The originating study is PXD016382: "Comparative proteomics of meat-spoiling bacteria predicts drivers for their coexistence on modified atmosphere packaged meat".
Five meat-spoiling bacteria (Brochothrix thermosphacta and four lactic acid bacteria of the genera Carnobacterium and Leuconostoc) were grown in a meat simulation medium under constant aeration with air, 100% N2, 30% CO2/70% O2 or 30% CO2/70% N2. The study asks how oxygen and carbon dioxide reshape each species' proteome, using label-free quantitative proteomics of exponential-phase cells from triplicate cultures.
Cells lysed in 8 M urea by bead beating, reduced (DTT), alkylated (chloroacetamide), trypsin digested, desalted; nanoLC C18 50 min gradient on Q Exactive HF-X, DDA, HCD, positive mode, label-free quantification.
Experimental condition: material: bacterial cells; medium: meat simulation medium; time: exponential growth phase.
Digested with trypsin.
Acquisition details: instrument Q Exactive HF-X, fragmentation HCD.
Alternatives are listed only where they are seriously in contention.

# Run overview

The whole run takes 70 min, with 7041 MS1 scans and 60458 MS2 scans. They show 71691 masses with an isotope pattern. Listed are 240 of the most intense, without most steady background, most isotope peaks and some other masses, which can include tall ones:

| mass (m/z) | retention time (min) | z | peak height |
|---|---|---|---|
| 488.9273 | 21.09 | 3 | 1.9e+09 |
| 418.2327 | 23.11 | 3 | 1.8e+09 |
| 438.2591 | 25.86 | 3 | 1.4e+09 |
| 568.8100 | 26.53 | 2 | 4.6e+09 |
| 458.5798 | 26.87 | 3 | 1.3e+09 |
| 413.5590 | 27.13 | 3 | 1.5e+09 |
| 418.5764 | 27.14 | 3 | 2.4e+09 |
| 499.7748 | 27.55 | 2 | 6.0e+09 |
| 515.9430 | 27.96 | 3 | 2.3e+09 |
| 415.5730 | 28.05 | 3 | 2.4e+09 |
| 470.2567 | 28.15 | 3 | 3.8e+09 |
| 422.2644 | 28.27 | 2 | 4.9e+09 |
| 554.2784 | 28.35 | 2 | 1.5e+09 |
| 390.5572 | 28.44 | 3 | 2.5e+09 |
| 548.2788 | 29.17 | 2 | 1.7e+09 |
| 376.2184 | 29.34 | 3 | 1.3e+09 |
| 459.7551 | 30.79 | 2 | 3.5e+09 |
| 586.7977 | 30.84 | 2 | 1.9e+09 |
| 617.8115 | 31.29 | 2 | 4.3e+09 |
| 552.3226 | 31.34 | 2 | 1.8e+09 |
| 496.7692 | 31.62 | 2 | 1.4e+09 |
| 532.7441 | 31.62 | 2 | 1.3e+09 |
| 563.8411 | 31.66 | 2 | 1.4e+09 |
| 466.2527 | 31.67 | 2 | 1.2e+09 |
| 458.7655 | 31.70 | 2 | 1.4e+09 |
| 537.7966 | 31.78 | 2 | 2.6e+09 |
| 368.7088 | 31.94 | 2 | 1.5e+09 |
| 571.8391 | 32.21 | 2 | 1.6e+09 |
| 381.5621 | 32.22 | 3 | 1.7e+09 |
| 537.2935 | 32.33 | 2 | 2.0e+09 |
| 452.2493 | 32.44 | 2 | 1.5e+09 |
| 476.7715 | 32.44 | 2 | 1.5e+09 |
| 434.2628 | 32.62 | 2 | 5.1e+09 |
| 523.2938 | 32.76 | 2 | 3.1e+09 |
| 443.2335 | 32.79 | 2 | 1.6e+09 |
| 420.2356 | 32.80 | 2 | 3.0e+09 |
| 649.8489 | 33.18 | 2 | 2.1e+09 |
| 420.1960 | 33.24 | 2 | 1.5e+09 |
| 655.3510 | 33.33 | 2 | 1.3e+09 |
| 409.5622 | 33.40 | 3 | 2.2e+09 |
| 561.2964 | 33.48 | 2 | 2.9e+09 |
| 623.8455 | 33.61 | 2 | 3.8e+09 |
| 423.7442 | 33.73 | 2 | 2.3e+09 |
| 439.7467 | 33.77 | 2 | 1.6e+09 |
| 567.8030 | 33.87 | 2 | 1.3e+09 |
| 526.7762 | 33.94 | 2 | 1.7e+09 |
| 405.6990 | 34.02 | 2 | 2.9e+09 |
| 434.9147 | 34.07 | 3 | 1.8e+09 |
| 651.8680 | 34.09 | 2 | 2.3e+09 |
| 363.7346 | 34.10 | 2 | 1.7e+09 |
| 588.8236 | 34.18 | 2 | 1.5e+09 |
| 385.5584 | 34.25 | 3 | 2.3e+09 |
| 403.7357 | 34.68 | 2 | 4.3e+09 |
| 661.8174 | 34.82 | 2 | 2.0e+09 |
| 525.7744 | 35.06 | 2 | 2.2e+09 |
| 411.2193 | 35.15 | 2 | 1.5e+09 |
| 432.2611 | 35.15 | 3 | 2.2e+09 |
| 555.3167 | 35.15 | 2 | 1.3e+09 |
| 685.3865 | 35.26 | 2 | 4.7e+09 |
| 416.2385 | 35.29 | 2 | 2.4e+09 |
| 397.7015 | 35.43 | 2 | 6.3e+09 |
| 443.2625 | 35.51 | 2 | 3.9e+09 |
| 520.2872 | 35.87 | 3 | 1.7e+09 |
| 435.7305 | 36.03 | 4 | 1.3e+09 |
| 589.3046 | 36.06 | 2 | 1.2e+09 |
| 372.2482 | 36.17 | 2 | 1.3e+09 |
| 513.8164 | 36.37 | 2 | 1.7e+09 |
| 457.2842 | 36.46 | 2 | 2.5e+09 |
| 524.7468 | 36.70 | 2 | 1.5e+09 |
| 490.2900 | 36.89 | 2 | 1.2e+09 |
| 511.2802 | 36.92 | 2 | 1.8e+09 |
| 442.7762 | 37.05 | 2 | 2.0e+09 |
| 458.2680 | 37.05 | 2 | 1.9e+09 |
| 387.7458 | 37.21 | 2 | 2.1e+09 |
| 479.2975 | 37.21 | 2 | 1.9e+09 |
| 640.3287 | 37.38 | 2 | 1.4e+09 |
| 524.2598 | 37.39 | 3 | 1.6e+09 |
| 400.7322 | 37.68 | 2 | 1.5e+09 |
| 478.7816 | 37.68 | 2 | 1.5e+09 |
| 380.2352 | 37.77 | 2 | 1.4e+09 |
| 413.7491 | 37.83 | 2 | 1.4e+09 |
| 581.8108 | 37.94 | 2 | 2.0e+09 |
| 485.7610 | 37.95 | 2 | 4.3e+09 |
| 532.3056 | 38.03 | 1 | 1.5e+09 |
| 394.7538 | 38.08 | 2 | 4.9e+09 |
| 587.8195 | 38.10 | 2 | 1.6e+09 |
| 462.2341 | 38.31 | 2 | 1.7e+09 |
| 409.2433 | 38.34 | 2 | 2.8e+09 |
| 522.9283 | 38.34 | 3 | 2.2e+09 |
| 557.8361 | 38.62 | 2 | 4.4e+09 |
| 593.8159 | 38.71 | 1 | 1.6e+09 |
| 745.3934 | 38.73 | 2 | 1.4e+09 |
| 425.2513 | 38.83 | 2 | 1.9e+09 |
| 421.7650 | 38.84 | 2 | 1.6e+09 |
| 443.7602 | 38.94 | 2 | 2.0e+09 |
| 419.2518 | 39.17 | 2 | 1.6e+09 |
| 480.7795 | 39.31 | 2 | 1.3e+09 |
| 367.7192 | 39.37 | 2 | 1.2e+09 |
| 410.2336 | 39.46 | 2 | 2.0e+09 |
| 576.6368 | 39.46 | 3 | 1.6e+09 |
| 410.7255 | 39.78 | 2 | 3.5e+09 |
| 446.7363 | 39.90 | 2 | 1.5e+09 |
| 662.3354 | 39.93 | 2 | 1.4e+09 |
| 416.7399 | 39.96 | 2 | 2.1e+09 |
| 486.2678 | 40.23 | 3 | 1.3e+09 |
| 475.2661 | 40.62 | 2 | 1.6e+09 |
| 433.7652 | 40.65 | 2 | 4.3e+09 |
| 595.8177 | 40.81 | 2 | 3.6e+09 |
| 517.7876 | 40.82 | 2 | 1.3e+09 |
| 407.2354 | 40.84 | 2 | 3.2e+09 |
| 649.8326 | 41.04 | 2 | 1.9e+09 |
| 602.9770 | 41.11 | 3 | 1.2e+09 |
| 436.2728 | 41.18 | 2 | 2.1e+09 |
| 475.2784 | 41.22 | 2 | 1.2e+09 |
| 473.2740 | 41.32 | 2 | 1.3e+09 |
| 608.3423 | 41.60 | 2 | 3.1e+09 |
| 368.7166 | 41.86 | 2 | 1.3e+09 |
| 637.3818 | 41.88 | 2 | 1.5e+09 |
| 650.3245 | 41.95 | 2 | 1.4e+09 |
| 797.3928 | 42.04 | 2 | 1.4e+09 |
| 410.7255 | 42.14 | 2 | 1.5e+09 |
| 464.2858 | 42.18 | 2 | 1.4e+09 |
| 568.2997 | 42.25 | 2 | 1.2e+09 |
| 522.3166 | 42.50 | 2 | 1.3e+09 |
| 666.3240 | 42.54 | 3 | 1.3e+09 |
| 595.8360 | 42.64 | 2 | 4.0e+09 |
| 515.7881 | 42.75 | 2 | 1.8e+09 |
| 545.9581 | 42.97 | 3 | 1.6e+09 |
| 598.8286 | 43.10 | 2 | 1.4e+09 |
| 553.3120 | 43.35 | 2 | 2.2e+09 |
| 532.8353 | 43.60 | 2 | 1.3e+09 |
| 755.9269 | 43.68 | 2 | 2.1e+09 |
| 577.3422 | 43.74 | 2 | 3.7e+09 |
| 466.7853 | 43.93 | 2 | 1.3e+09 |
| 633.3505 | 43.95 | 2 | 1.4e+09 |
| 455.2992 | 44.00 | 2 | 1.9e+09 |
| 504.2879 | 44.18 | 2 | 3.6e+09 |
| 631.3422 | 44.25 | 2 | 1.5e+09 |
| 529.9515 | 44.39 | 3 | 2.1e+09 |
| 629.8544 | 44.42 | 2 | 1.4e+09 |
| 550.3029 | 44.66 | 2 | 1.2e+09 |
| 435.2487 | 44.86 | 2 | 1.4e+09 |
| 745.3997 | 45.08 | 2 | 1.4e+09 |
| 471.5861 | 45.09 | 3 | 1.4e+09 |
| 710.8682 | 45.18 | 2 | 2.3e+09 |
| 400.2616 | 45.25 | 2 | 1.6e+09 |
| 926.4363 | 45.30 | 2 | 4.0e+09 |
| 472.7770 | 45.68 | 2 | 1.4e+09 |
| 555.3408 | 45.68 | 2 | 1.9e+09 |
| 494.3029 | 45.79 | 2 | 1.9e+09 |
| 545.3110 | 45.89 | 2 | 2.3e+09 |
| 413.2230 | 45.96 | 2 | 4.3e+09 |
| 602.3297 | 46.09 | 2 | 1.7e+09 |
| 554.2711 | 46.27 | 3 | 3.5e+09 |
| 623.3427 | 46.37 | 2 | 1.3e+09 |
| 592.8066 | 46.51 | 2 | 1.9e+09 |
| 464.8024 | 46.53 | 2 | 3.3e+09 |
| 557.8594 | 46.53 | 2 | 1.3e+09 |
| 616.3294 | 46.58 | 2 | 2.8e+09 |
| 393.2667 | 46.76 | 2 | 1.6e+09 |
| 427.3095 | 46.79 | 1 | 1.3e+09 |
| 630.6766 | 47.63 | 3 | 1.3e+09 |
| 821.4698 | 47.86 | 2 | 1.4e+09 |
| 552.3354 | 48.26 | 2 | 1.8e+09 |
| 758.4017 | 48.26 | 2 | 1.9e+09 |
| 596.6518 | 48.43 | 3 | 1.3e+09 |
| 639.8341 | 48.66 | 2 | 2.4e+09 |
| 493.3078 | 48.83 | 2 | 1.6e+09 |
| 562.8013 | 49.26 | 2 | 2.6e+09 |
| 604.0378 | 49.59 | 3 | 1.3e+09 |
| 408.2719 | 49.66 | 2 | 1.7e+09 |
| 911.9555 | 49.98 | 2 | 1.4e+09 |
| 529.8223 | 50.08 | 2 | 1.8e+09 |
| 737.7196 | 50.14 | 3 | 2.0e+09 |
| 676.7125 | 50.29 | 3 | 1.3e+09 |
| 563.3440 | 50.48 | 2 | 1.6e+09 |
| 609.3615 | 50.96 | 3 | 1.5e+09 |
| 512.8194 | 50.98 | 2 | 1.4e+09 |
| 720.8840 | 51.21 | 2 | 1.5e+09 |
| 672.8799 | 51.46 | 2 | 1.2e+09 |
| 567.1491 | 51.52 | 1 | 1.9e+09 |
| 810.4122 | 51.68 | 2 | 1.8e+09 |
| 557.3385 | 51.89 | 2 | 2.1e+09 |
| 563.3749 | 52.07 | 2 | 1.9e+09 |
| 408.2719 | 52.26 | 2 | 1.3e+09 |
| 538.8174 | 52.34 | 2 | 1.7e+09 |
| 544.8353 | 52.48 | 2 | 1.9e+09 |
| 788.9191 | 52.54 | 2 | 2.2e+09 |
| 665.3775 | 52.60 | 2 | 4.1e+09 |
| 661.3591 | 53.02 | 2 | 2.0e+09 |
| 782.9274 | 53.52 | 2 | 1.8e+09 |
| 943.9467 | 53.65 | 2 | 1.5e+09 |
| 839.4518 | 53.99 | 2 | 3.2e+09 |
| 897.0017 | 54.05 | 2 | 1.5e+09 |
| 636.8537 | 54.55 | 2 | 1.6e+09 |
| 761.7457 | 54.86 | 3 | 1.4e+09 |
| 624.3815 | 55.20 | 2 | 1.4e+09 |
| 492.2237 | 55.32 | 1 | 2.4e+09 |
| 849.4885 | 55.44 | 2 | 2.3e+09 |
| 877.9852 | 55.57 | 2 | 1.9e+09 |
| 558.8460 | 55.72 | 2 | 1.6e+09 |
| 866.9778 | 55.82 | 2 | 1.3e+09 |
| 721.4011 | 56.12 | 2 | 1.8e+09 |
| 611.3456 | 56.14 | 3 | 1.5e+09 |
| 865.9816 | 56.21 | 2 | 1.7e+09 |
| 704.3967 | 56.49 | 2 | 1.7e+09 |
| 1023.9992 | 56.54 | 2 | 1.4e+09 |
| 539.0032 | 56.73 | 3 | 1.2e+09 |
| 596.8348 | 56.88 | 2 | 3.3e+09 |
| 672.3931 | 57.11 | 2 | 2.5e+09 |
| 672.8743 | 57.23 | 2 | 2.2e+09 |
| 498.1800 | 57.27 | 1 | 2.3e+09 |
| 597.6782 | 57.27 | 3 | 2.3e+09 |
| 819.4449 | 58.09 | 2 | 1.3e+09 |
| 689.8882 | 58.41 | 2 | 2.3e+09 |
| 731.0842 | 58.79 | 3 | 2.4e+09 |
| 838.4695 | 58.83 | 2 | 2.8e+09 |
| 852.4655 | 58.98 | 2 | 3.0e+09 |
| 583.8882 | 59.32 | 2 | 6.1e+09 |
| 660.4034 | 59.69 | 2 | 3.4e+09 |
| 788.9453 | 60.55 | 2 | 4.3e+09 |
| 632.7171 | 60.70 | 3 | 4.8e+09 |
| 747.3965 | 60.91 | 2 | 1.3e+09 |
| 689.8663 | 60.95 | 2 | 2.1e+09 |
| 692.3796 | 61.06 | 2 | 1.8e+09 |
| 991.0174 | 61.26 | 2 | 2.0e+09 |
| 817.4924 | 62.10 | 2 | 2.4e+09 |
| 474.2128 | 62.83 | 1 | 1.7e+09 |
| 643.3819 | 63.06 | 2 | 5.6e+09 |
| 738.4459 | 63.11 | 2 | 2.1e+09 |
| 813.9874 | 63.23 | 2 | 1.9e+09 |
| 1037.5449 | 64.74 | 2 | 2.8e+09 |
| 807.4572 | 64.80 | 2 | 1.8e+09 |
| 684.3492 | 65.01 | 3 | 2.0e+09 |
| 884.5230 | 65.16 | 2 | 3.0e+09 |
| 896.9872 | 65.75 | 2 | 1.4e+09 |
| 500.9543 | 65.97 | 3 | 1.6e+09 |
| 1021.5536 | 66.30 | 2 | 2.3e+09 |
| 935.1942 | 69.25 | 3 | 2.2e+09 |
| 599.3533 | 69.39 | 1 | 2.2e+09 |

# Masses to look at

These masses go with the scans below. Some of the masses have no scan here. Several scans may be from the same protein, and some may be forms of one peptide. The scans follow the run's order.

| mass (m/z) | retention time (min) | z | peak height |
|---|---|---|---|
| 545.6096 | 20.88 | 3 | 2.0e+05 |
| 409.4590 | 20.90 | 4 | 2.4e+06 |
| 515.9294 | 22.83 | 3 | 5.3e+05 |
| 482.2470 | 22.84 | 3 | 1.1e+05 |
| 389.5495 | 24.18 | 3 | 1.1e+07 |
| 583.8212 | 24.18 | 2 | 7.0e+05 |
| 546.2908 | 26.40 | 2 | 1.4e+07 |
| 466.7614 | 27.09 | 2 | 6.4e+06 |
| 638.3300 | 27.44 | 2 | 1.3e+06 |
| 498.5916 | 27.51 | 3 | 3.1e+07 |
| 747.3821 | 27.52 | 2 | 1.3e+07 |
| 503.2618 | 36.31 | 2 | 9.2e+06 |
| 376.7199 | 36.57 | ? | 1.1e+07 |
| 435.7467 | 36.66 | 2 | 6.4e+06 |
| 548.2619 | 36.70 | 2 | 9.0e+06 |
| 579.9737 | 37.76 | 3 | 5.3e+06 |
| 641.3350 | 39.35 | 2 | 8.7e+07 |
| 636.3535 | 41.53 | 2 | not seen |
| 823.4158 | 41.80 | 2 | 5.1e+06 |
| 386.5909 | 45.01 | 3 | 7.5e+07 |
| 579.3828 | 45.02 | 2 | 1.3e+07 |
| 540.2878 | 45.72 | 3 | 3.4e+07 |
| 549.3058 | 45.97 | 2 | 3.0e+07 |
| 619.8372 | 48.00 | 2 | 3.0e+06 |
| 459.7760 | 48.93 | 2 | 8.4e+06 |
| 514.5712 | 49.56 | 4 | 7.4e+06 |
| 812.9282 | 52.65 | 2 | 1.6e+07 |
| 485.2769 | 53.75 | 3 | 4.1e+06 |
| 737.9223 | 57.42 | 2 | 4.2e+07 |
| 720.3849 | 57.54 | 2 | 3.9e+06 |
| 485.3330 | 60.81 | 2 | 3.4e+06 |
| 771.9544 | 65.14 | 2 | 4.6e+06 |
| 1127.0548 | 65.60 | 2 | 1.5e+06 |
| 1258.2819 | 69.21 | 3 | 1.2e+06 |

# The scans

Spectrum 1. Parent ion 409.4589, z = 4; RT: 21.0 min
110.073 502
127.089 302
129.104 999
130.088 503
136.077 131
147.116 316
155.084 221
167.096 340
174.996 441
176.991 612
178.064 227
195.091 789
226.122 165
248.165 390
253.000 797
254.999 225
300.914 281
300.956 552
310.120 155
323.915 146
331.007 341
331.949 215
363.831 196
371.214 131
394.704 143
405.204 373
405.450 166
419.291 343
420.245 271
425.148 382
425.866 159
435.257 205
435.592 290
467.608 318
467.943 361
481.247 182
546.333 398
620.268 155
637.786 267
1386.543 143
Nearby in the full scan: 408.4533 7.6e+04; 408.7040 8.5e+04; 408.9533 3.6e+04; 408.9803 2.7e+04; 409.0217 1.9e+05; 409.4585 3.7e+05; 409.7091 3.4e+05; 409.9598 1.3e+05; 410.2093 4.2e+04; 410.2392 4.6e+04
Annotation:
110.073 → Imm-H
129.104 → y1-H2O+
130.088 → y1-NH3+
147.116 → y1+
167.096 → a2+
195.091 → b2+
248.165 → y2+
310.120 → b3+
363.831 → b10+++
405.204 → precursor-NH3++++
420.245 → y9++
425.148 → b4+
546.333 → y6+
637.786 → b13++
Peptide matches:
1) GHDDENKVGHGGAITK (prob. 99%)
Source protein: 1,4-dihydroxy-2-naphthoate octaprenyltransferase (menA, A0A1D2KUT6)

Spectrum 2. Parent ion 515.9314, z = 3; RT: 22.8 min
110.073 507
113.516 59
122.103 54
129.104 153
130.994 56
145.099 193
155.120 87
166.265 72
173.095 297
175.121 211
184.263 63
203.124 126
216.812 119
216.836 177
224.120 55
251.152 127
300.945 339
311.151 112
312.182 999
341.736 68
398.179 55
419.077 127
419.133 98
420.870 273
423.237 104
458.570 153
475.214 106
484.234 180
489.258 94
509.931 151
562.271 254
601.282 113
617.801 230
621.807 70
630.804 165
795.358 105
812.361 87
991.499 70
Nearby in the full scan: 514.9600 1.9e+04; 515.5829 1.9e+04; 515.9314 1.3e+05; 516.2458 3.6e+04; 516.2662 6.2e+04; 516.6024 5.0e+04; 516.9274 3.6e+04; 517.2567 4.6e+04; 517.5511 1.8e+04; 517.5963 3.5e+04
Annotation:
110.073 → Imm-H
145.099 → a2+
173.095 → b2+
175.121 → y1+
251.152 → int LH
311.151 → y5++
312.182 → y2+
398.179 → y7++
420.870 → y12+++
423.237 → b4+
458.570 → y13+++
484.234 → y4+
509.931 → precursor-H2O+++
562.271 → y11++
617.801 → b13++
621.807 → y12-H2O++
630.804 → y12++
795.358 → y7+
Peptide matches:
1) TALHGATVSSHGDHR (prob. 99%)
Source protein: 3-phosphoshikimate 1-carboxyvinyltransferase (aroA, A0A1D2LDS6)

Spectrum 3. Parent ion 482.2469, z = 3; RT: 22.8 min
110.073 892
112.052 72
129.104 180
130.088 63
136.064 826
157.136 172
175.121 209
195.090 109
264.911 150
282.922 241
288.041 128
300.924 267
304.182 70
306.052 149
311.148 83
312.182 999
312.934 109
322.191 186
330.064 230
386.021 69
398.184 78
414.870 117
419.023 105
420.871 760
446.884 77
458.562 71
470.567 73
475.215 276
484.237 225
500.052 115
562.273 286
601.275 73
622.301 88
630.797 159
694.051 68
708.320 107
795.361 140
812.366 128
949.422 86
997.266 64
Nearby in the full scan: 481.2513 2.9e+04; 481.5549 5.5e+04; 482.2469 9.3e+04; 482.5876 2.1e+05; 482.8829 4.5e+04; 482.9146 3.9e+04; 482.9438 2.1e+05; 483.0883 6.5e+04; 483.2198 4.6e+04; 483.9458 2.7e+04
Relative to scan 2, this peptide measures about 101.05 Da lighter. The two peak together, so the shorter may have broken off the longer in the ion source. The peaks in common include that scan's y2+, y4+, y5++, y7+, y7++, y11++, y12++ and y12+++. Moved by the same mass: scan 2's b4+ to 322.191 (b3+ here).
Annotation:
110.073 → Imm-H
157.136 → a2+
175.121 → y1+
195.090 → int HG
304.182 → b3-H2O+
311.148 → y5++
312.182 → y2+
322.191 → b3+
398.184 → y7++
420.871 → y12+++
484.237 → y4+
562.273 → y11++
630.797 → y12++
708.320 → y6+
795.361 → y7+
Peptide matches:
1) ALHGATVSSHGDHR (prob. 99%)
Source protein: 3-phosphoshikimate 1-carboxyvinyltransferase (aroA, A0A1D2LDS6)

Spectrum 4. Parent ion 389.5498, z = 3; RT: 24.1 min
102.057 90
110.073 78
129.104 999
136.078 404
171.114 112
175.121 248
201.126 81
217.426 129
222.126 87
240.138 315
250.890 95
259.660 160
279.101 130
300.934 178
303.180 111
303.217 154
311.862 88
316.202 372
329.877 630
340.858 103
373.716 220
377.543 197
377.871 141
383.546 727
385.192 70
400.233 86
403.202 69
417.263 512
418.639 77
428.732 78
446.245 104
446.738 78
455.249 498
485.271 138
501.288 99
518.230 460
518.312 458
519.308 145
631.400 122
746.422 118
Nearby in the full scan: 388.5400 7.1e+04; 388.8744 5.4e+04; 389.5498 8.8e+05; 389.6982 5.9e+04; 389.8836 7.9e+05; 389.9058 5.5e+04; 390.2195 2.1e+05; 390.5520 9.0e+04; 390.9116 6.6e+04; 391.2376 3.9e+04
Annotation:
102.057 → a1+
136.078 → Imm-Y
175.121 → y1+
240.138 → b2-H2O+
259.660 → y4++
279.101 → int YD
303.217 → y2+
316.202 → y5++
373.716 → y6++
383.546 → precursor-H2O+++
400.233 → y3-NH3+
403.202 → b3-H2O+
417.263 → y3+
446.245 → y7-H2O++
446.738 → y7-NH3++
455.249 → y7++
501.288 → y4-NH3+
518.230 → b4-H2O+
518.312 → y4+
631.400 → y5+
746.422 → y6+
Peptide matches:
1) EKYDLTNKR (prob. 99%)
Source protein: Glycosyl transferase family 1 domain-containing protein (CNY62_04685, A0A1D2LXV5)

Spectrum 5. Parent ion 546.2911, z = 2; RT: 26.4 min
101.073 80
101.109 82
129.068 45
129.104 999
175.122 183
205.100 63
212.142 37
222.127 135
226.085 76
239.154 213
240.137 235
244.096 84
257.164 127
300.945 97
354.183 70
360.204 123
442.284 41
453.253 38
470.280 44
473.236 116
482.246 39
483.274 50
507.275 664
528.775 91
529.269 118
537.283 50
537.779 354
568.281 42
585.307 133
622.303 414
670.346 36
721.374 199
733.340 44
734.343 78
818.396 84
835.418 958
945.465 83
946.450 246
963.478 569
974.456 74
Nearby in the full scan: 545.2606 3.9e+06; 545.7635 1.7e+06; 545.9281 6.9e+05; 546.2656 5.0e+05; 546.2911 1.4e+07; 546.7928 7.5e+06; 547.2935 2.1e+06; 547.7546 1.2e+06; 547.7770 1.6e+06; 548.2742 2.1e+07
Annotation:
101.073 → Imm-Q
101.109 → a1+
175.122 → y1+
205.100 → int FG
239.154 → b2-H2O+
240.137 → b2-NH3+
257.164 → b2+
354.183 → b3-NH3+
360.204 → y3+
442.284 → a4+
453.253 → b4-NH3+
470.280 → b4+
473.236 → y8-H2O++
482.246 → y8++
507.275 → y4+
537.283 → precursor-H2O++
537.779 → precursor-NH3++
568.281 → b5-NH3+
585.307 → b5+
622.303 → y5+
721.374 → y6+
818.396 → y7-NH3+
835.418 → y7+
945.465 → y8-H2O+
946.450 → y8-NH3+
963.478 → y8+
Peptide matches:
1) KQNVDFGQR (prob. 99%)
Source protein: Glycosyl transferase family 1 domain-containing protein (CNY62_04685, A0A1D2LXV5)

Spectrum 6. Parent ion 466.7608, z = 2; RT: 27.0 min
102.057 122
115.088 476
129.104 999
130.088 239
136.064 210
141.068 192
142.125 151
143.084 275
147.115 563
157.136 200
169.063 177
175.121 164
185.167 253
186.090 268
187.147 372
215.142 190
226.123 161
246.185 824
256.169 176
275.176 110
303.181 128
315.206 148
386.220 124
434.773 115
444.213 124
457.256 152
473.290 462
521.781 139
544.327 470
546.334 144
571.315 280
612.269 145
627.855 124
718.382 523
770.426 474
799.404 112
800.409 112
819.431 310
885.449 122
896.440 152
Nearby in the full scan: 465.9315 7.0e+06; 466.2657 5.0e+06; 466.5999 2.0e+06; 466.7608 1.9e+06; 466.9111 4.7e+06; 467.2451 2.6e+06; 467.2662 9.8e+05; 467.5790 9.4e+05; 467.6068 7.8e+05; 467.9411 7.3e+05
Annotation:
129.104 → y1-H2O+
130.088 → y1-NH3+
147.115 → y1+
187.147 → a2+
215.142 → b2+
275.176 → y2+
546.334 → y5+
718.382 → y7+
819.431 → y8+
Peptide matches:
1) LTGDASIQK (prob. 90%)
Source protein: 3-phosphoshikimate 1-carboxyvinyltransferase (aroA, A0A1D2LDS6)

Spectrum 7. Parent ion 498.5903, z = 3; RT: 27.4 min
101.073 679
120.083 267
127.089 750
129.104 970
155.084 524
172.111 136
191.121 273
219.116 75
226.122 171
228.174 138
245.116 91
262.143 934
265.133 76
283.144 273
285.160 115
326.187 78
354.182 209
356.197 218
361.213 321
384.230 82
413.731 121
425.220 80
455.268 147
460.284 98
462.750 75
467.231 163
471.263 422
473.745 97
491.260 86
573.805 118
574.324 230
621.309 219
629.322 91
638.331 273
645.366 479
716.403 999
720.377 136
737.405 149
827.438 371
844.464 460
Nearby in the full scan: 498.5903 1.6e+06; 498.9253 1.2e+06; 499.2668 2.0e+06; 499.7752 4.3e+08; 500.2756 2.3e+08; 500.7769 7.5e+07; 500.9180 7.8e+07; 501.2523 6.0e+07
Annotation:
120.083 → Imm-F
191.121 → a2+
219.116 → b2+
473.745 → y8++
573.805 → y10++
629.322 → y11-H2O++
Peptide matches:
1) AFETVNAQDKNTR (prob. 90%)
Source protein: Glycosyl transferase family 1 domain-containing protein (CNY62_04685, A0A1D2LXV5)

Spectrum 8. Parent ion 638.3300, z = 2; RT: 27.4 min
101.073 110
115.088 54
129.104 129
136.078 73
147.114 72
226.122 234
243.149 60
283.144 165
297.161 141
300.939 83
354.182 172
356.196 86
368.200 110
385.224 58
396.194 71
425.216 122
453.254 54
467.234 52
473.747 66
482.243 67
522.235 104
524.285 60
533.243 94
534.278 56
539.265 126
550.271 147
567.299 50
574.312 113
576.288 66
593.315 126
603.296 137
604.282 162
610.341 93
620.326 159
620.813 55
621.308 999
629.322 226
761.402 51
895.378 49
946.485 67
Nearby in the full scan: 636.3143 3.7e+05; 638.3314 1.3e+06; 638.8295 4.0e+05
Annotation: none made
Peptide matches: not identified

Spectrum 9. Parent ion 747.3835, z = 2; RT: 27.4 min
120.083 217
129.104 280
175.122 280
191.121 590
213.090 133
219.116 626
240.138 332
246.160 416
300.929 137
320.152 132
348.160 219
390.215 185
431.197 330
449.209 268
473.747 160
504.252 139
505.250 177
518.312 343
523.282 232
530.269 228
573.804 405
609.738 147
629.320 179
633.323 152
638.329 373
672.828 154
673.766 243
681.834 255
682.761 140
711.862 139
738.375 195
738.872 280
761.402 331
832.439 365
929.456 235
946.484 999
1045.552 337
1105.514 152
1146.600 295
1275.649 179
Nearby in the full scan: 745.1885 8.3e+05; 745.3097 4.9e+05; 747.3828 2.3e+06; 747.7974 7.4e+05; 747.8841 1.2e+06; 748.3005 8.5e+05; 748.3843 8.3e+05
The same neutral mass as scan 7, in a different charge state and at about the same time. The peaks in common include that scan's b2+, y8++ and y10++.
Annotation:
120.083 → Imm-F
175.122 → y1+
191.121 → a2+
219.116 → b2+
348.160 → b3+
390.215 → y3+
431.197 → b4-H2O+
449.209 → b4+
473.747 → y8++
518.312 → y4+
523.282 → y9++
530.269 → b5-H2O+
573.804 → y10++
629.320 → y11-H2O++
638.329 → y11++
711.862 → y12++
738.375 → precursor-H2O++
738.872 → precursor-NH3++
761.402 → y6+
832.439 → y7+
929.456 → y8-NH3+
946.484 → y8+
1045.552 → y9+
1146.600 → y10+
1275.649 → y11+
Peptide matches:
1) AFETVNAQDKNTR (prob. 99%)
Source protein: Glycosyl transferase family 1 domain-containing protein (CNY62_04685, A0A1D2LXV5)

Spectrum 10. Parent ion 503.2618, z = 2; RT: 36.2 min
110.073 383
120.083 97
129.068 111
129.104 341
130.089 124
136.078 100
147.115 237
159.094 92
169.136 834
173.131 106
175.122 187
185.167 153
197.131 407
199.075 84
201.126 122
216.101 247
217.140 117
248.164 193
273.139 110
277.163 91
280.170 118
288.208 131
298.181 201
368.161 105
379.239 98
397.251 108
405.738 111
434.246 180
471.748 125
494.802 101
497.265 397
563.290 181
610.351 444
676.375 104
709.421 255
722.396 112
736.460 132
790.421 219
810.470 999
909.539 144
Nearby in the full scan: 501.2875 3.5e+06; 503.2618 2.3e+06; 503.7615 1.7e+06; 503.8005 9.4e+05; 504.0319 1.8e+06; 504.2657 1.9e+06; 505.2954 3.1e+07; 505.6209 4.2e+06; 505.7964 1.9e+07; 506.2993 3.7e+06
Annotation: none made
Peptide matches: not identified

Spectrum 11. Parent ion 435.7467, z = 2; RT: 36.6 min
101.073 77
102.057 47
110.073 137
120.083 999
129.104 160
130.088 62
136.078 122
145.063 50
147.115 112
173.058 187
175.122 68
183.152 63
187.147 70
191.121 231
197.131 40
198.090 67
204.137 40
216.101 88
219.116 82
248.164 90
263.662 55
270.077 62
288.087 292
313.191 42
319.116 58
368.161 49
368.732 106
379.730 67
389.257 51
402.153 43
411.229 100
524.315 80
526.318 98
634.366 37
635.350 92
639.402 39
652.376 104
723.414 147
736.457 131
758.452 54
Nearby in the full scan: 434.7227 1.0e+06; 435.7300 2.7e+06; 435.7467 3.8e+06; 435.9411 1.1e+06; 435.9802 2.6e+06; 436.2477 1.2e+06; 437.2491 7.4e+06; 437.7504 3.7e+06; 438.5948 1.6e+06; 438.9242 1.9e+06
Annotation:
101.073 → Imm-Q
120.083 → Imm-F
129.104 → y1-H2O+
130.088 → y1-NH3+
136.078 → Imm-Y
147.115 → y1+
191.121 → a2+
219.116 → b2+
248.164 → y2+
313.191 → int AQL
411.229 → y3+
524.315 → y4+
634.366 → y5-H2O+
635.350 → y5-NH3+
652.376 → y5+
723.414 → y6+
Peptide matches:
1) FAQLYTK (prob. 99%)
Source protein: Putative phosphatase (BTBSAS_10043, A0A2X0QWM1)
Further peaks fit a co-eluting peptide: TEHYSEGTVPLHTLR (4+), giving y1+ 175.122, b3+ 368.161, y3+ 389.257, y4+ 526.318, y5+ 639.402, y6+ 736.457

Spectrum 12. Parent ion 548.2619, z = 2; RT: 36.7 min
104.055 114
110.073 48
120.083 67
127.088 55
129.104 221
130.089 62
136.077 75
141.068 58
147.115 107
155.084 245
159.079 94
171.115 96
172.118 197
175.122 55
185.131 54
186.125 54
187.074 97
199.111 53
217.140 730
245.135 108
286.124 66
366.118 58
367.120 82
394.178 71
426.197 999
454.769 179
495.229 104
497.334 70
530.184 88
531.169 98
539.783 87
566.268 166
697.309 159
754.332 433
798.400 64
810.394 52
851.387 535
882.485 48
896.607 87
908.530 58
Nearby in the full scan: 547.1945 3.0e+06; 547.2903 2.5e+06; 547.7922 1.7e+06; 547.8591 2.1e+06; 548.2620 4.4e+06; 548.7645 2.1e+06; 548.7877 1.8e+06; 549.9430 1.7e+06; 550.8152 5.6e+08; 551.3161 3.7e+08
Annotation:
104.055 → Imm-M
127.088 → int PG-CO
129.104 → y1-H2O+
130.089 → y1-NH3+
147.115 → y1+
155.084 → int PG
217.140 → a2+
245.135 → b2+
286.124 → int PGM
394.178 → y3+
426.197 → y8++
495.229 → y4+
566.268 → y5+
697.309 → y6+
754.332 → y7+
851.387 → y8+
Peptide matches:
1) MIPGMATC[Carbamidomethyl]SK (prob. 99%)
Source protein: 1,4-dihydroxy-2-naphthoate octaprenyltransferase (menA, A0A1D2KUT6)

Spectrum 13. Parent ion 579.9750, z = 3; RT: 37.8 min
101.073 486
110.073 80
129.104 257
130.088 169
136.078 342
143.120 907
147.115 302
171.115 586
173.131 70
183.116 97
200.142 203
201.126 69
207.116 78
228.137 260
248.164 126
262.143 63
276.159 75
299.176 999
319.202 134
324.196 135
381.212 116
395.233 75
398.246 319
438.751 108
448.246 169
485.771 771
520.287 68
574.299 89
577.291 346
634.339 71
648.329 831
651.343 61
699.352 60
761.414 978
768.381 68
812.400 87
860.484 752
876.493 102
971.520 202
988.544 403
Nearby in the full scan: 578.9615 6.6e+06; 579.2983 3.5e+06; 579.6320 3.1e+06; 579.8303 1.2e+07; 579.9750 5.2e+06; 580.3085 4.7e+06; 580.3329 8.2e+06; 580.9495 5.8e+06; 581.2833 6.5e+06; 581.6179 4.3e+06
Annotation:
129.104 → y1-H2O+
130.088 → y1-NH3+
136.078 → Imm-Y
147.115 → y1+
262.143 → y2+
438.751 → y7++
520.287 → y8++
574.299 → precursor-NH3+++
634.339 → y10++
651.343 → y5+
699.352 → b6+
876.493 → y7+
Peptide matches:
1) NNNKVEYPKEFLDK (prob. 90%)
Source protein: Glycosyl transferase family 1 domain-containing protein (CNY62_04685, A0A1D2LXV5)
Further peaks fit a co-eluting peptide: AVQVLAEEATK (2+), giving b2+ 171.115, y2+ 248.164, b3+ 299.176, y3+ 319.202, b4+ 398.246, y4+ 448.246, y5+ 577.291, y6+ 648.329, y7+ 761.414, y8+ 860.484, y9+ 988.544

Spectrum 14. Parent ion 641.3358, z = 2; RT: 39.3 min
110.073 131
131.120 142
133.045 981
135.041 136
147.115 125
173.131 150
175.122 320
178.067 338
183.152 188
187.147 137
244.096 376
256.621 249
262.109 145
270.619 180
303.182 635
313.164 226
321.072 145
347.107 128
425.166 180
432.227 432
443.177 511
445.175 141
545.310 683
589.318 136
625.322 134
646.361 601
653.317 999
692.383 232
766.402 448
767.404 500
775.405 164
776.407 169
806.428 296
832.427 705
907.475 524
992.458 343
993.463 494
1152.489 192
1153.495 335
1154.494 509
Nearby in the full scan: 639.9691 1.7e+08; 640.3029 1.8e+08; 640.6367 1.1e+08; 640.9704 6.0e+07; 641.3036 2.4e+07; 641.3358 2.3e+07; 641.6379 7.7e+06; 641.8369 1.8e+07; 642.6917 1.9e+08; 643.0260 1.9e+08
Annotation:
147.115 → y1+
244.096 → b3-H2O+
262.109 → b3+
545.310 → y5+
692.383 → y6+
806.428 → y7+
907.475 → y8+
Peptide matches:
1) SSSLTNFGNVQK (prob. 99%)
Source protein: Glycosyl transferase family 1 domain-containing protein (CNY62_04685, A0A1D2LXV5)
Further peaks fit a co-eluting peptide: HGM[Oxidation]TPIIC[Carbamidomethyl]C[Carbamidomethyl]GETLEQR (3+), giving y1+ 175.122, y2+ 303.182, y3+ 432.227, b4+ 443.177, y5+ 646.361, b6+ 653.317, b7+ 766.402, y6+ 775.405, y7+ 832.427, y8+ 992.458, y9+ 1152.489

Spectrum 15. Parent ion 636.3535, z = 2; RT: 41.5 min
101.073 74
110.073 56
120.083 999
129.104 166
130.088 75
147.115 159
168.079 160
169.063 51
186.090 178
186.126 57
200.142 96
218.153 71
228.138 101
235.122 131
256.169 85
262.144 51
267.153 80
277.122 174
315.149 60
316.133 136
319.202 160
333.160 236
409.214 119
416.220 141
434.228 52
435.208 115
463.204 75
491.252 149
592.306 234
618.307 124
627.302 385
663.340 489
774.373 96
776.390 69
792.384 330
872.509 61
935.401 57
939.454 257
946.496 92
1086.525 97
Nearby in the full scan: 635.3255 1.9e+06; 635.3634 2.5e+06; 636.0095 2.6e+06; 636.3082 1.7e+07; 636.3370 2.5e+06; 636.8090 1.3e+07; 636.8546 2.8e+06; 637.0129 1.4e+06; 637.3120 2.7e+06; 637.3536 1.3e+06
Annotation:
101.073 → a1+
130.088 → y1-NH3+
147.115 → y1+
262.144 → y2+
416.220 → y4+
627.302 → y6-NH3+
Peptide matches:
1) QLNGTIEVPGDK with an M+1 precursor (prob. 25%)
2) QLN[Deamidated]GTIEVPGDK (prob. 5%)
Source protein: 3-phosphoshikimate 1-carboxyvinyltransferase (aroA, A0A1D2LDS6), if the peptide is right

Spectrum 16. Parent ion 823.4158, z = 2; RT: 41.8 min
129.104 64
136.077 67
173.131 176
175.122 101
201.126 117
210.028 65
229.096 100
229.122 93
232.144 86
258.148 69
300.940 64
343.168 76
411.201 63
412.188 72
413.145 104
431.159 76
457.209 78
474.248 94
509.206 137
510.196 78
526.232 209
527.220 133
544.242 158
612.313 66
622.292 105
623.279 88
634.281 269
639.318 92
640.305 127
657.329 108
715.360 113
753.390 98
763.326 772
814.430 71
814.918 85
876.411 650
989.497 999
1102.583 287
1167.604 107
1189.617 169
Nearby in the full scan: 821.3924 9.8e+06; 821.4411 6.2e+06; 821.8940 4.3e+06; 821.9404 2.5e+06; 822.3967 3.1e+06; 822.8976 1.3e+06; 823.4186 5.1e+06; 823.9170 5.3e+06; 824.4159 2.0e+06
Annotation:
175.122 → y1+
201.126 → a2+
229.096 → int NN
229.122 → b2+
232.144 → y2+
343.168 → b3+
431.159 → int DNNS
457.209 → b4+
474.248 → y4+
526.232 → b5-H2O+
527.220 → b5-NH3+
544.242 → b5+
634.281 → y5+
639.318 → b6-H2O+
640.305 → b6-NH3+
657.329 → b6+
753.390 → b7-NH3+
763.326 → y6+
876.411 → y7+
989.497 → y8+
1102.583 → y9+
1189.617 → y10+
Peptide matches:
1) IDNNSILIEC[Carbamidomethyl]NQGR (prob. 99%)
Source protein: Glycosyl transferase family 1 domain-containing protein (CNY62_04685, A0A1D2LXV5)

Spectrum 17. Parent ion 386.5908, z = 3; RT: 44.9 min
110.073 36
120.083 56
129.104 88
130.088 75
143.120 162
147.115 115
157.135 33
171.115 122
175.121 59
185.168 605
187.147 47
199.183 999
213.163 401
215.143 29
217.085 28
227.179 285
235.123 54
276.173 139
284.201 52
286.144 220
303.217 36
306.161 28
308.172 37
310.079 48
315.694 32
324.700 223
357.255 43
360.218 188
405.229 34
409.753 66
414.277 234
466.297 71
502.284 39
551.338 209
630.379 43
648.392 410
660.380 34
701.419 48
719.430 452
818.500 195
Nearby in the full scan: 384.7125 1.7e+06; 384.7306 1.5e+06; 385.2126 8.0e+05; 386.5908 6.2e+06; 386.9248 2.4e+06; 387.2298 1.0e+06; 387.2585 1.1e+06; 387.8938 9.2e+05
Annotation:
110.073 → Imm-H
129.104 → y1-H2O+
130.088 → y1-NH3+
143.120 → int VA-CO
147.115 → y1+
171.115 → int VA
185.168 → int LV-CO
199.183 → a2+
213.163 → int LV
227.179 → b2+
235.123 → int PH
276.173 → y5++
284.201 → int LVA
306.161 → int APH
324.700 → y6++
357.255 → y3+
360.218 → y7++
405.229 → int VAPH
409.753 → y8++
414.277 → y4+
466.297 → y9++
502.284 → int PHGPL
551.338 → y5+
648.392 → y6+
719.430 → y7+
818.500 → y8+
Peptide matches:
1) LILVAPHGPLK (prob. 99%)
Source protein: Glycosyl transferase family 1 domain-containing protein (CNY62_04685, A0A1D2LXV5)

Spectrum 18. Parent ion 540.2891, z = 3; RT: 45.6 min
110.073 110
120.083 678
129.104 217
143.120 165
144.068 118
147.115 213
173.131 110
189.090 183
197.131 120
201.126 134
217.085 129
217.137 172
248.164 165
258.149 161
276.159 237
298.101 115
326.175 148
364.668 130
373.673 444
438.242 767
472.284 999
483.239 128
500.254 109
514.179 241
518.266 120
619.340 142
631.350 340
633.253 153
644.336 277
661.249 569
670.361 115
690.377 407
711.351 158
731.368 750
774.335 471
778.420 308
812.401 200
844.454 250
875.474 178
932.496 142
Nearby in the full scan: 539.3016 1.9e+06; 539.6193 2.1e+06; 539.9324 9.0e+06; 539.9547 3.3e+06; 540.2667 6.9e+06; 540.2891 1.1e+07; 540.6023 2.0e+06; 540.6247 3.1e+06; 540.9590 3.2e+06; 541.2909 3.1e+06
Annotation:
147.115 → y1+
248.164 → y2+
472.284 → y4-H2O+
483.239 → b4-H2O+
619.340 → y5+
690.377 → y6+
711.351 → b6-H2O+
812.401 → b7-H2O+
Peptide matches:
1) ETNRIDTVAEELTK (prob. 90%)
Source protein: 3-phosphoshikimate 1-carboxyvinyltransferase (aroA, A0A1D2LDS6)

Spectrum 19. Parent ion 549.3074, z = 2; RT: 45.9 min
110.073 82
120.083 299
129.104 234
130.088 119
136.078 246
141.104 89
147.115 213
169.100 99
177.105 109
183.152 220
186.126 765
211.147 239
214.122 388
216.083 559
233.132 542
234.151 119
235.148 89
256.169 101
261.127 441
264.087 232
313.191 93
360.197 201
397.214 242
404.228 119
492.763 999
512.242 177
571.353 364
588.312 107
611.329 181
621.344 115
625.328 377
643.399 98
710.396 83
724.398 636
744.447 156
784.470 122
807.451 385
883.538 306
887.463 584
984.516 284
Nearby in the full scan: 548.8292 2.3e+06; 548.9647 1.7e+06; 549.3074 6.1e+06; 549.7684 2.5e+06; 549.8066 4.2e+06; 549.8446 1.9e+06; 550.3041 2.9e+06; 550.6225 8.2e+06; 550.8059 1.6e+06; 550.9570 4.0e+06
Annotation:
129.104 → y1-H2O+
130.088 → y1-NH3+
136.078 → Imm-Y
147.115 → y1+
183.152 → a2+
211.147 → b2+
233.132 → int PY-CO
234.151 → y2+
261.127 → int PY
360.197 → int PYV
397.214 → y3+
492.763 → y8++
512.242 → y4+
588.312 → int PYVID
625.328 → y5+
724.398 → y6+
887.463 → y7+
984.516 → y8+
Peptide matches:
1) IPYVIDYSK (prob. 99%)
Source protein: Glycosyl transferase family 1 domain-containing protein (CNY62_04685, A0A1D2LXV5)

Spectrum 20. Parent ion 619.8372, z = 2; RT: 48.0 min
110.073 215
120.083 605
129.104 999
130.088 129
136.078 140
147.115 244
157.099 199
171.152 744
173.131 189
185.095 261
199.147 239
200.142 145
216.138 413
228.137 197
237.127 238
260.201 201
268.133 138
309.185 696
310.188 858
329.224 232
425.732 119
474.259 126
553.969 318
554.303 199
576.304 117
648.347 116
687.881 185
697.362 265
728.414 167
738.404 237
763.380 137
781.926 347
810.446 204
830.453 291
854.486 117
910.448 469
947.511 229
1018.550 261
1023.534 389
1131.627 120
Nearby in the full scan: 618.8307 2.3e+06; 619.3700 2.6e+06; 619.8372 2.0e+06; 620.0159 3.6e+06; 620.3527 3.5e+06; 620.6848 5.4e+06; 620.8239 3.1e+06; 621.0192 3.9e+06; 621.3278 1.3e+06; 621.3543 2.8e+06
Annotation:
120.083 → Imm-F
129.104 → y1-H2O+
130.088 → y1-NH3+
147.115 → y1+
216.138 → b2+
260.201 → y2+
329.224 → b3+
648.347 → y5+
763.380 → y6+
910.448 → y7+
1023.534 → y8+
Peptide matches:
1) SKIFDIC[Carbamidomethyl]DLK (prob. 99%)
Source protein: Glycosyl transferase family 1 domain-containing protein (CNY62_04685, A0A1D2LXV5)
Further peaks fit a co-eluting peptide: VVPSTTAAIAHIAQYSTK (3+), giving b2+ 199.147, y6+ 697.362, y7+ 810.446, y8+ 947.511, y9+ 1018.550, y10+ 1131.627

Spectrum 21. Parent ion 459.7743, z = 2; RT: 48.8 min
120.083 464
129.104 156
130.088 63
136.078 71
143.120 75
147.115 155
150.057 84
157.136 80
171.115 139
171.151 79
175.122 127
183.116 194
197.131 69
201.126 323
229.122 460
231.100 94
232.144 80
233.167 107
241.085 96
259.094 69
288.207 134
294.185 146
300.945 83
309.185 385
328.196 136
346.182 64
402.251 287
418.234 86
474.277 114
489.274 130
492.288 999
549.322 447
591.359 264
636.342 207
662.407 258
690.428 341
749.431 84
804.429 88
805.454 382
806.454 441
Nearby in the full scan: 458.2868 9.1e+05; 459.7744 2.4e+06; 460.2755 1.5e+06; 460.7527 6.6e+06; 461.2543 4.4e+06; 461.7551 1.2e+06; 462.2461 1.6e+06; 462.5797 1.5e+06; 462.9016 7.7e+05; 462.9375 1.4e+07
Annotation:
120.083 → Imm-F
129.104 → y1-H2O+
130.088 → y1-NH3+
147.115 → y1+
197.131 → int VP
201.126 → a2+
229.122 → b2+
294.185 → y2+
346.182 → int PTF
474.277 → y4-H2O+
492.288 → y4+
591.359 → y5+
690.428 → y6+
805.454 → y7+
Peptide matches:
1) LDVVPTFK (prob. 99%)
Source protein: Putative phosphatase (BTBSAS_10043, A0A2X0QWM1)

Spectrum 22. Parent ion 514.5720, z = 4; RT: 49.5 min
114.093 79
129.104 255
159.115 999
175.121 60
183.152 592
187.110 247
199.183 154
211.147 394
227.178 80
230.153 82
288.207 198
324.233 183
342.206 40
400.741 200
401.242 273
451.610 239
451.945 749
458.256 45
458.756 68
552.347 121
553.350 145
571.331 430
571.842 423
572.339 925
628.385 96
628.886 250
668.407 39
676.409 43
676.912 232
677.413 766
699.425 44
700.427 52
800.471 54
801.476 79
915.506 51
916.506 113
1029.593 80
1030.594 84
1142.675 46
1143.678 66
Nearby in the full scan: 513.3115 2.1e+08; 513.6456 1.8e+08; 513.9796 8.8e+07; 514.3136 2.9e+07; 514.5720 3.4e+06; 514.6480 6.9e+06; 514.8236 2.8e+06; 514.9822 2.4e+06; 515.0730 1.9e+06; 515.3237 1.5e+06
Annotation:
199.183 → a2+
227.178 → b2+
458.756 → y8++
916.506 → y8+
Peptide matches:
1) LILVAPHGPLKSDVINQIK (prob. 60%)
Source protein: Glycosyl transferase family 1 domain-containing protein (CNY62_04685, A0A1D2LXV5), if the peptide is right

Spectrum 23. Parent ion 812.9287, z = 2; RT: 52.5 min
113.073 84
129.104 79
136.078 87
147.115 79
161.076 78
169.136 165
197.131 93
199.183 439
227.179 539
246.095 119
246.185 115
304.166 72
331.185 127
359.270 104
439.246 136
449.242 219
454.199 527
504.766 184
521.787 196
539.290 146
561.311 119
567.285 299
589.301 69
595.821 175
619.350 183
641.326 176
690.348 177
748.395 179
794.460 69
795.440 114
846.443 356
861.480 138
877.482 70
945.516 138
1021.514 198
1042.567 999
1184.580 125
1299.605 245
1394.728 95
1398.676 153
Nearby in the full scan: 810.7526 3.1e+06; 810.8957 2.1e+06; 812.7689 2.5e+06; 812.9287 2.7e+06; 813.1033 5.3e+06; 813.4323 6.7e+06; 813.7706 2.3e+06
Annotation:
129.104 → y1-H2O+
136.078 → Imm-Y
147.115 → y1+
199.183 → a2+
227.179 → b2+
449.242 → y4+
619.350 → y6+
748.395 → y7+
861.480 → y8+
1021.514 → y9+
1184.580 → y10+
1299.605 → y11+
1398.676 → y12+
Peptide matches:
1) LLVDYC[Carbamidomethyl]IEGISNTK (prob. 99%)
Source protein: Glycosyl transferase family 1 domain-containing protein (CNY62_04685, A0A1D2LXV5)
Further peaks fit a co-eluting peptide: GMGIGKPHVMIC[Carbamidomethyl]IPVGVTGVEER (3+), giving b3+ 246.095, y2+ 304.166, y5+ 589.301, y6+ 690.348, y8+ 846.443, b9+ 877.482, y9+ 945.516, y10+ 1042.567, b13+ 1394.728

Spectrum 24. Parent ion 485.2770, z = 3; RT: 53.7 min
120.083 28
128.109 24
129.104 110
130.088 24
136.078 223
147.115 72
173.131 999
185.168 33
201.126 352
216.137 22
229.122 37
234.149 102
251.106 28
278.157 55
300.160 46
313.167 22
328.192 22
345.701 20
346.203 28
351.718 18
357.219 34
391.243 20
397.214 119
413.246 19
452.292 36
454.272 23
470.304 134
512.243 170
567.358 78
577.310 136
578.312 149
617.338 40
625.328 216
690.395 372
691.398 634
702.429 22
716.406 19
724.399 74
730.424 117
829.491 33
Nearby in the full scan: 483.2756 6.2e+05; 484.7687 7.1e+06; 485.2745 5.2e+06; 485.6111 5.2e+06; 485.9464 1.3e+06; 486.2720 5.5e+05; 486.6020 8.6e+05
Relative to scan 19, the neutral mass is about 356.21 Da heavier. Recurring here: scan 19's y1+, y2+, y3+, y4+, y5+ and y6+. Shifted by that mass: that scan's b2+ to 567.358 (b5+ here).
Annotation:
129.104 → y1-H2O+
130.088 → y1-NH3+
136.078 → Imm-Y
147.115 → y1+
201.126 → a2+
216.137 → y2-H2O+
229.122 → b2+
234.149 → y2+
313.167 → y5++
328.192 → int VID
357.219 → b3+
397.214 → y3+
452.292 → b4-H2O+
470.304 → b4+
512.243 → y4+
567.358 → b5+
625.328 → y5+
702.429 → a6+
724.399 → y6+
730.424 → b6+
829.491 → b7+
Peptide matches:
1) DLKIPYVIDYSK (prob. 99%)
Source protein: Glycosyl transferase family 1 domain-containing protein (CNY62_04685, A0A1D2LXV5)

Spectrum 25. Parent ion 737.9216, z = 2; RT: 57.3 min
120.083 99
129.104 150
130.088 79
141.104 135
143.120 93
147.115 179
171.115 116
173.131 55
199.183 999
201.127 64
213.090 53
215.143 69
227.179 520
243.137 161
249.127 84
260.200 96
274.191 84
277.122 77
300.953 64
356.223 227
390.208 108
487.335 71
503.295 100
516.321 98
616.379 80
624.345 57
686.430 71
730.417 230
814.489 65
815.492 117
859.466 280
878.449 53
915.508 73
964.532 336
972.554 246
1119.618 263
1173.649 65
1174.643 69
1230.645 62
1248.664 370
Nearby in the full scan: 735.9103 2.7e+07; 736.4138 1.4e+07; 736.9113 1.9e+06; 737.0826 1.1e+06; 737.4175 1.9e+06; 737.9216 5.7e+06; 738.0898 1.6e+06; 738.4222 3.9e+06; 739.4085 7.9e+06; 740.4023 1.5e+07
Annotation:
120.083 → Imm-F
129.104 → y1-H2O+
130.088 → y1-NH3+
147.115 → y1+
199.183 → a2+
215.143 → int IE-CO
227.179 → b2+
243.137 → int IE
249.127 → int EF-CO
260.200 → y2+
277.122 → int EF
356.223 → b3+
390.208 → int IEF
487.335 → y4+
503.295 → b4+
616.379 → b5+
730.417 → y6+
859.466 → b7+
972.554 → y8+
1119.618 → y9+
1230.645 → y10-H2O+
1248.664 → y10+
Peptide matches:
1) IIEFLENENLIK (prob. 99%)
Source protein: Glycosyl transferase family 1 domain-containing protein (CNY62_04685, A0A1D2LXV5)

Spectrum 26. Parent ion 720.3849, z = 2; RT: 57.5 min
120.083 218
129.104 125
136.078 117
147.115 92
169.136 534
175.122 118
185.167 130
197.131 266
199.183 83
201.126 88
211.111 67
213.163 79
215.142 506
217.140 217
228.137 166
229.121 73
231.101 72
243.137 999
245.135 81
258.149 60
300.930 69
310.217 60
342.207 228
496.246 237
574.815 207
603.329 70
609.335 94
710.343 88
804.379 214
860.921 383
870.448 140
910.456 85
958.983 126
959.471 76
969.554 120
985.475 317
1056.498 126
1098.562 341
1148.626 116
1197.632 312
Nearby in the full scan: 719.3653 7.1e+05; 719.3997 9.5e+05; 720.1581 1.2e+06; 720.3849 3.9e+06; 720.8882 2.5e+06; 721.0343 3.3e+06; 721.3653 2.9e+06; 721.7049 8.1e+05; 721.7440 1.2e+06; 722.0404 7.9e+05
Annotation:
120.083 → Imm-F
129.104 → y1-H2O+
136.078 → Imm-Y
147.115 → y1+
185.167 → int VL-CO
201.126 → int EV-CO
211.111 → int EV-H2O
213.163 → int VL
215.142 → a2+
229.121 → int EV
243.137 → b2+
258.149 → y2-H2O+
342.207 → b3+
496.246 → y4+
609.335 → y5+
870.448 → y7+
985.475 → y8+
1098.562 → y9+
1197.632 → y10+
Peptide matches:
1) IEVLDNFLGYEK (prob. 99%)
Source protein: Glycosyl transferase family 1 domain-containing protein (CNY62_04685, A0A1D2LXV5)

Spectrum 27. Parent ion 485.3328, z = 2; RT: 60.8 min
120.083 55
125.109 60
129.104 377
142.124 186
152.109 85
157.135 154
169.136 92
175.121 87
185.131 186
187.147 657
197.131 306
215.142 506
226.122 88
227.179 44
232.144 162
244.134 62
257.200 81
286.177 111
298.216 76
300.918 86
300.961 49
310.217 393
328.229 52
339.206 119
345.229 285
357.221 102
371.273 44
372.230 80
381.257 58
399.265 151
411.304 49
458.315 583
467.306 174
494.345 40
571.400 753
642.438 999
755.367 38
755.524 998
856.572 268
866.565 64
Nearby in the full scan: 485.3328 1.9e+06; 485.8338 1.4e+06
Annotation:
157.135 → int LA-CO
175.121 → y1+
185.131 → int LA
187.147 → a2+
197.131 → b2-H2O+
215.142 → b2+
227.179 → int IL
232.144 → y2+
298.216 → int LAI
310.217 → b3-H2O+
328.229 → b3+
345.229 → y3+
371.273 → a4+
381.257 → b4-H2O+
399.265 → b4+
411.304 → int LAIL
458.315 → y4+
494.345 → b5-H2O+
571.400 → y5+
642.438 → y6+
755.524 → y7+
856.572 → y8+
Peptide matches:
1) LTLAILLGR (prob. 99%)
Source protein: 1,4-dihydroxy-2-naphthoate octaprenyltransferase (menA, A0A1D2KUT6)

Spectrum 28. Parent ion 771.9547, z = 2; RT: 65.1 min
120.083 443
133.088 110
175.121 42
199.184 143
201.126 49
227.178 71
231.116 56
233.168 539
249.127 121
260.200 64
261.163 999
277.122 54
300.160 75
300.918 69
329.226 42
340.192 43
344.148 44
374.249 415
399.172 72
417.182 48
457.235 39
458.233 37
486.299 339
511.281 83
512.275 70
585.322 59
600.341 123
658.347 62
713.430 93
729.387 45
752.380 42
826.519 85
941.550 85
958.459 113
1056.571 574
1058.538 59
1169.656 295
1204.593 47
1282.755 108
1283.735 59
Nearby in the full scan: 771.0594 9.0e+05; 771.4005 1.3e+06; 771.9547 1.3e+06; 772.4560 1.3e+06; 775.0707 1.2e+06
Annotation:
120.083 → Imm-F
199.184 → int LL-CO
227.178 → int LL
233.168 → a2+
260.200 → y2+
261.163 → b2+
340.192 → int PEI
344.148 → int LN[Deamidated]D
374.249 → b3+
457.235 → int LLN[Deamidated]D
486.299 → y4+
600.341 → y5+
713.430 → y6+
826.519 → y7+
941.550 → y8+
1056.571 → y9+
1169.656 → y10+
1282.755 → y11+
Peptide matches:
1) LFLLN[Deamidated]DLLNPEIK (prob. 99%)
Source protein: Glycosyl transferase family 1 domain-containing protein (CNY62_04685, A0A1D2LXV5)

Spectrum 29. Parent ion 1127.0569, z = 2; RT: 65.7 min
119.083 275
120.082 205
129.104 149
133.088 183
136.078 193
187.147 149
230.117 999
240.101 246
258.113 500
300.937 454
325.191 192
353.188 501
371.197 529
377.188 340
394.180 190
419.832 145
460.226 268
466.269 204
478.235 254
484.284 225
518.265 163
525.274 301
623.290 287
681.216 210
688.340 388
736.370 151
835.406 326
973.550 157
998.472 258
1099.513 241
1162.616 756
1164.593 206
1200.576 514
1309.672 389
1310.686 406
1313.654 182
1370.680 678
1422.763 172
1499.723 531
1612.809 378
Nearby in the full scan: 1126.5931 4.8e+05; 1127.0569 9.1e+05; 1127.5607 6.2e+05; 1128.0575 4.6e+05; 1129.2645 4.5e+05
Annotation:
120.082 → Imm-F
129.104 → y1-H2O+
136.078 → Imm-Y
230.117 → b2+
377.188 → b3+
460.226 → b4-H2O+
478.235 → b4+
525.274 → y4+
623.290 → b5-H2O+
688.340 → y5+
736.370 → b6-H2O+
835.406 → y6+
998.472 → y7+
1099.513 → y8+
1200.576 → y9+
1313.654 → y10+
1370.680 → y11+
1499.723 → y12+
1612.809 → y13+
Peptide matches:
1) TQFTYLEGLTTYFYTNYK (prob. 99%)
Source protein: Glycosyl transferase family 1 domain-containing protein (CNY62_04685, A0A1D2LXV5)

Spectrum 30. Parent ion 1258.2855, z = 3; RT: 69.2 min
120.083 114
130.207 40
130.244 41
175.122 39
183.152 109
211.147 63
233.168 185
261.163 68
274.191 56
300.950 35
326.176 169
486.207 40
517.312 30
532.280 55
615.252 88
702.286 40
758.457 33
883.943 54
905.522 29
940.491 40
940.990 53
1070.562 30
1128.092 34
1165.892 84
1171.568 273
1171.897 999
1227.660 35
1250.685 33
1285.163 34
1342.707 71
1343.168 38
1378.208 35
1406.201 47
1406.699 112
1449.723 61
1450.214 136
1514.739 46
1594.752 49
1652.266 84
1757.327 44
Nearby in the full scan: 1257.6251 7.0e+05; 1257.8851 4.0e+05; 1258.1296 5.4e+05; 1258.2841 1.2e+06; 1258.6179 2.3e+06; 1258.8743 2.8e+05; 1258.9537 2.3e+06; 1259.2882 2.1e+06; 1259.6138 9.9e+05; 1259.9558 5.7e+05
Annotation:
120.083 → Imm-F
175.122 → y1+
233.168 → a2+
261.163 → b2+
274.191 → y2+
326.176 → int PLD
486.207 → int PLDC[Carbamidomethyl]
517.312 → y8++
532.280 → y4+
615.252 → int PLDC[Carbamidomethyl]E
702.286 → int PLDC[Carbamidomethyl]ES
758.457 → y6+
883.943 → y15++
905.522 → y7+
940.491 → y16++
940.990 → y16++ isotope
1070.562 → y18++
1171.568 → y31+++
1171.897 → y31+++ isotope
1406.201 → y25++
1406.699 → y25++ isotope
1449.723 → y26++
1450.214 → y26++ isotope
Peptide matches:
1) FIPLDC[Carbamidomethyl]ESGADDVVDFILSNSNESDKFLIEEVR (prob. 90%)
Source protein: Glycosyl transferase family 1 domain-containing protein (CNY62_04685, A0A1D2LXV5)

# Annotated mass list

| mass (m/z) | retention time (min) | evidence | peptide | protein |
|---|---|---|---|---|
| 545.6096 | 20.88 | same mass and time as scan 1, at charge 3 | GHDDENKVGHGGAITK | menA |
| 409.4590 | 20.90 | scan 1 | GHDDENKVGHGGAITK | menA |
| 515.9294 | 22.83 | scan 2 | TALHGATVSSHGDHR | aroA |
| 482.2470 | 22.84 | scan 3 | ALHGATVSSHGDHR | aroA |
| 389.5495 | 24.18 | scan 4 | EKYDLTNKR | Glycosyl transferase family 1 domain-containing protein (A0A1D2LXV5) |
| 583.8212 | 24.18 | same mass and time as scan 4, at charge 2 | EKYDLTNKR | Glycosyl transferase family 1 domain-containing protein (A0A1D2LXV5) |
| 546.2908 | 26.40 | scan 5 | KQNVDFGQR | Glycosyl transferase family 1 domain-containing protein (A0A1D2LXV5) |
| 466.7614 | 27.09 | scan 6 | LTGDASIQK | aroA |
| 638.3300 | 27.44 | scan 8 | unknown | - |
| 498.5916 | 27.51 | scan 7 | AFETVNAQDKNTR | Glycosyl transferase family 1 domain-containing protein (A0A1D2LXV5) |
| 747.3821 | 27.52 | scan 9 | AFETVNAQDKNTR | Glycosyl transferase family 1 domain-containing protein (A0A1D2LXV5) |
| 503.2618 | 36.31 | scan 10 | unknown | - |
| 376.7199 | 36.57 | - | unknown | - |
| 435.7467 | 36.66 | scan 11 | FAQLYTK | Putative phosphatase (A0A2X0QWM1) |
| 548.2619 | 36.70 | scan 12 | MIPGMATC[Carbamidomethyl]SK | menA |
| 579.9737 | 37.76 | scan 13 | NNNKVEYPKEFLDK | Glycosyl transferase family 1 domain-containing protein (A0A1D2LXV5) |
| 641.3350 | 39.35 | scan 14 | SSSLTNFGNVQK | Glycosyl transferase family 1 domain-containing protein (A0A1D2LXV5) |
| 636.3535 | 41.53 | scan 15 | QLNGTIEVPGDK with an M+1 precursor (only a guess) | aroA, if the peptide is right |
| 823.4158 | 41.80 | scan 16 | IDNNSILIEC[Carbamidomethyl]NQGR | Glycosyl transferase family 1 domain-containing protein (A0A1D2LXV5) |
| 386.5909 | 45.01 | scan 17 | LILVAPHGPLK | Glycosyl transferase family 1 domain-containing protein (A0A1D2LXV5) |
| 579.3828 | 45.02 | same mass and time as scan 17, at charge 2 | LILVAPHGPLK | Glycosyl transferase family 1 domain-containing protein (A0A1D2LXV5) |
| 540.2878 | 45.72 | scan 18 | ETNRIDTVAEELTK | aroA |
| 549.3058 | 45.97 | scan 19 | IPYVIDYSK | Glycosyl transferase family 1 domain-containing protein (A0A1D2LXV5) |
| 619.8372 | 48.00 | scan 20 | SKIFDIC[Carbamidomethyl]DLK | Glycosyl transferase family 1 domain-containing protein (A0A1D2LXV5) |
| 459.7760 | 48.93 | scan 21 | LDVVPTFK | Putative phosphatase (A0A2X0QWM1) |
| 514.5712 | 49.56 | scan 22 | LILVAPHGPLKSDVINQIK (uncertain) | Glycosyl transferase family 1 domain-containing protein (A0A1D2LXV5), if the peptide is right |
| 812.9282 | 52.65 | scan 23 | LLVDYC[Carbamidomethyl]IEGISNTK | Glycosyl transferase family 1 domain-containing protein (A0A1D2LXV5) |
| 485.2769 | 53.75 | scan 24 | DLKIPYVIDYSK | Glycosyl transferase family 1 domain-containing protein (A0A1D2LXV5) |
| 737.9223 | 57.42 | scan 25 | IIEFLENENLIK | Glycosyl transferase family 1 domain-containing protein (A0A1D2LXV5) |
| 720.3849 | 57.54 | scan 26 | IEVLDNFLGYEK | Glycosyl transferase family 1 domain-containing protein (A0A1D2LXV5) |
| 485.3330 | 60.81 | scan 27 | LTLAILLGR | menA |
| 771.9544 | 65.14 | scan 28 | LFLLN[Deamidated]DLLNPEIK | Glycosyl transferase family 1 domain-containing protein (A0A1D2LXV5) |
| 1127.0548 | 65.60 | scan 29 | TQFTYLEGLTTYFYTNYK | Glycosyl transferase family 1 domain-containing protein (A0A1D2LXV5) |
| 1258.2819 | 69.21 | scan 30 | FIPLDC[Carbamidomethyl]ESGADDVVDFILSNSNESDKFLIEEVR | Glycosyl transferase family 1 domain-containing protein (A0A1D2LXV5) |

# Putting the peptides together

- Scans 1, 12 and 27: 3 peptides of 1,4-dihydroxy-2-naphthoate octaprenyltransferase (menA, A0A1D2KUT6). These scans cover residues 77-92, 213-221 and 278-287 of its 306 residues.
- Scans 2, 3, 6 and 18: 4 peptides of 3-phosphoshikimate 1-carboxyvinyltransferase (aroA, A0A1D2LDS6). These scans cover residues 111-119, 340-353 and 371-385 of its 425 residues. Scan 15 may belong here too.
- Scans 4, 5, 7, 9, 13, 14, 16, 17, 19, 20, 23, 24, 25, 26, 28, 29 and 30: 16 peptides of Glycosyl transferase family 1 domain-containing protein (CNY62_04685, A0A1D2LXV5). These scans cover residues 11-19, 29-42, 76-87, 142-153, 172-185, 208-216, 349-395, 450-479, 591-602, 655-664, 709-721 and 741-764 of its 891 residues. Scan 22 may belong here too.
- Scans 11 and 21: 2 peptides of Putative phosphatase (BTBSAS_10043, A0A2X0QWM1). These scans cover residues 25-31 and 132-139 of its 265 residues.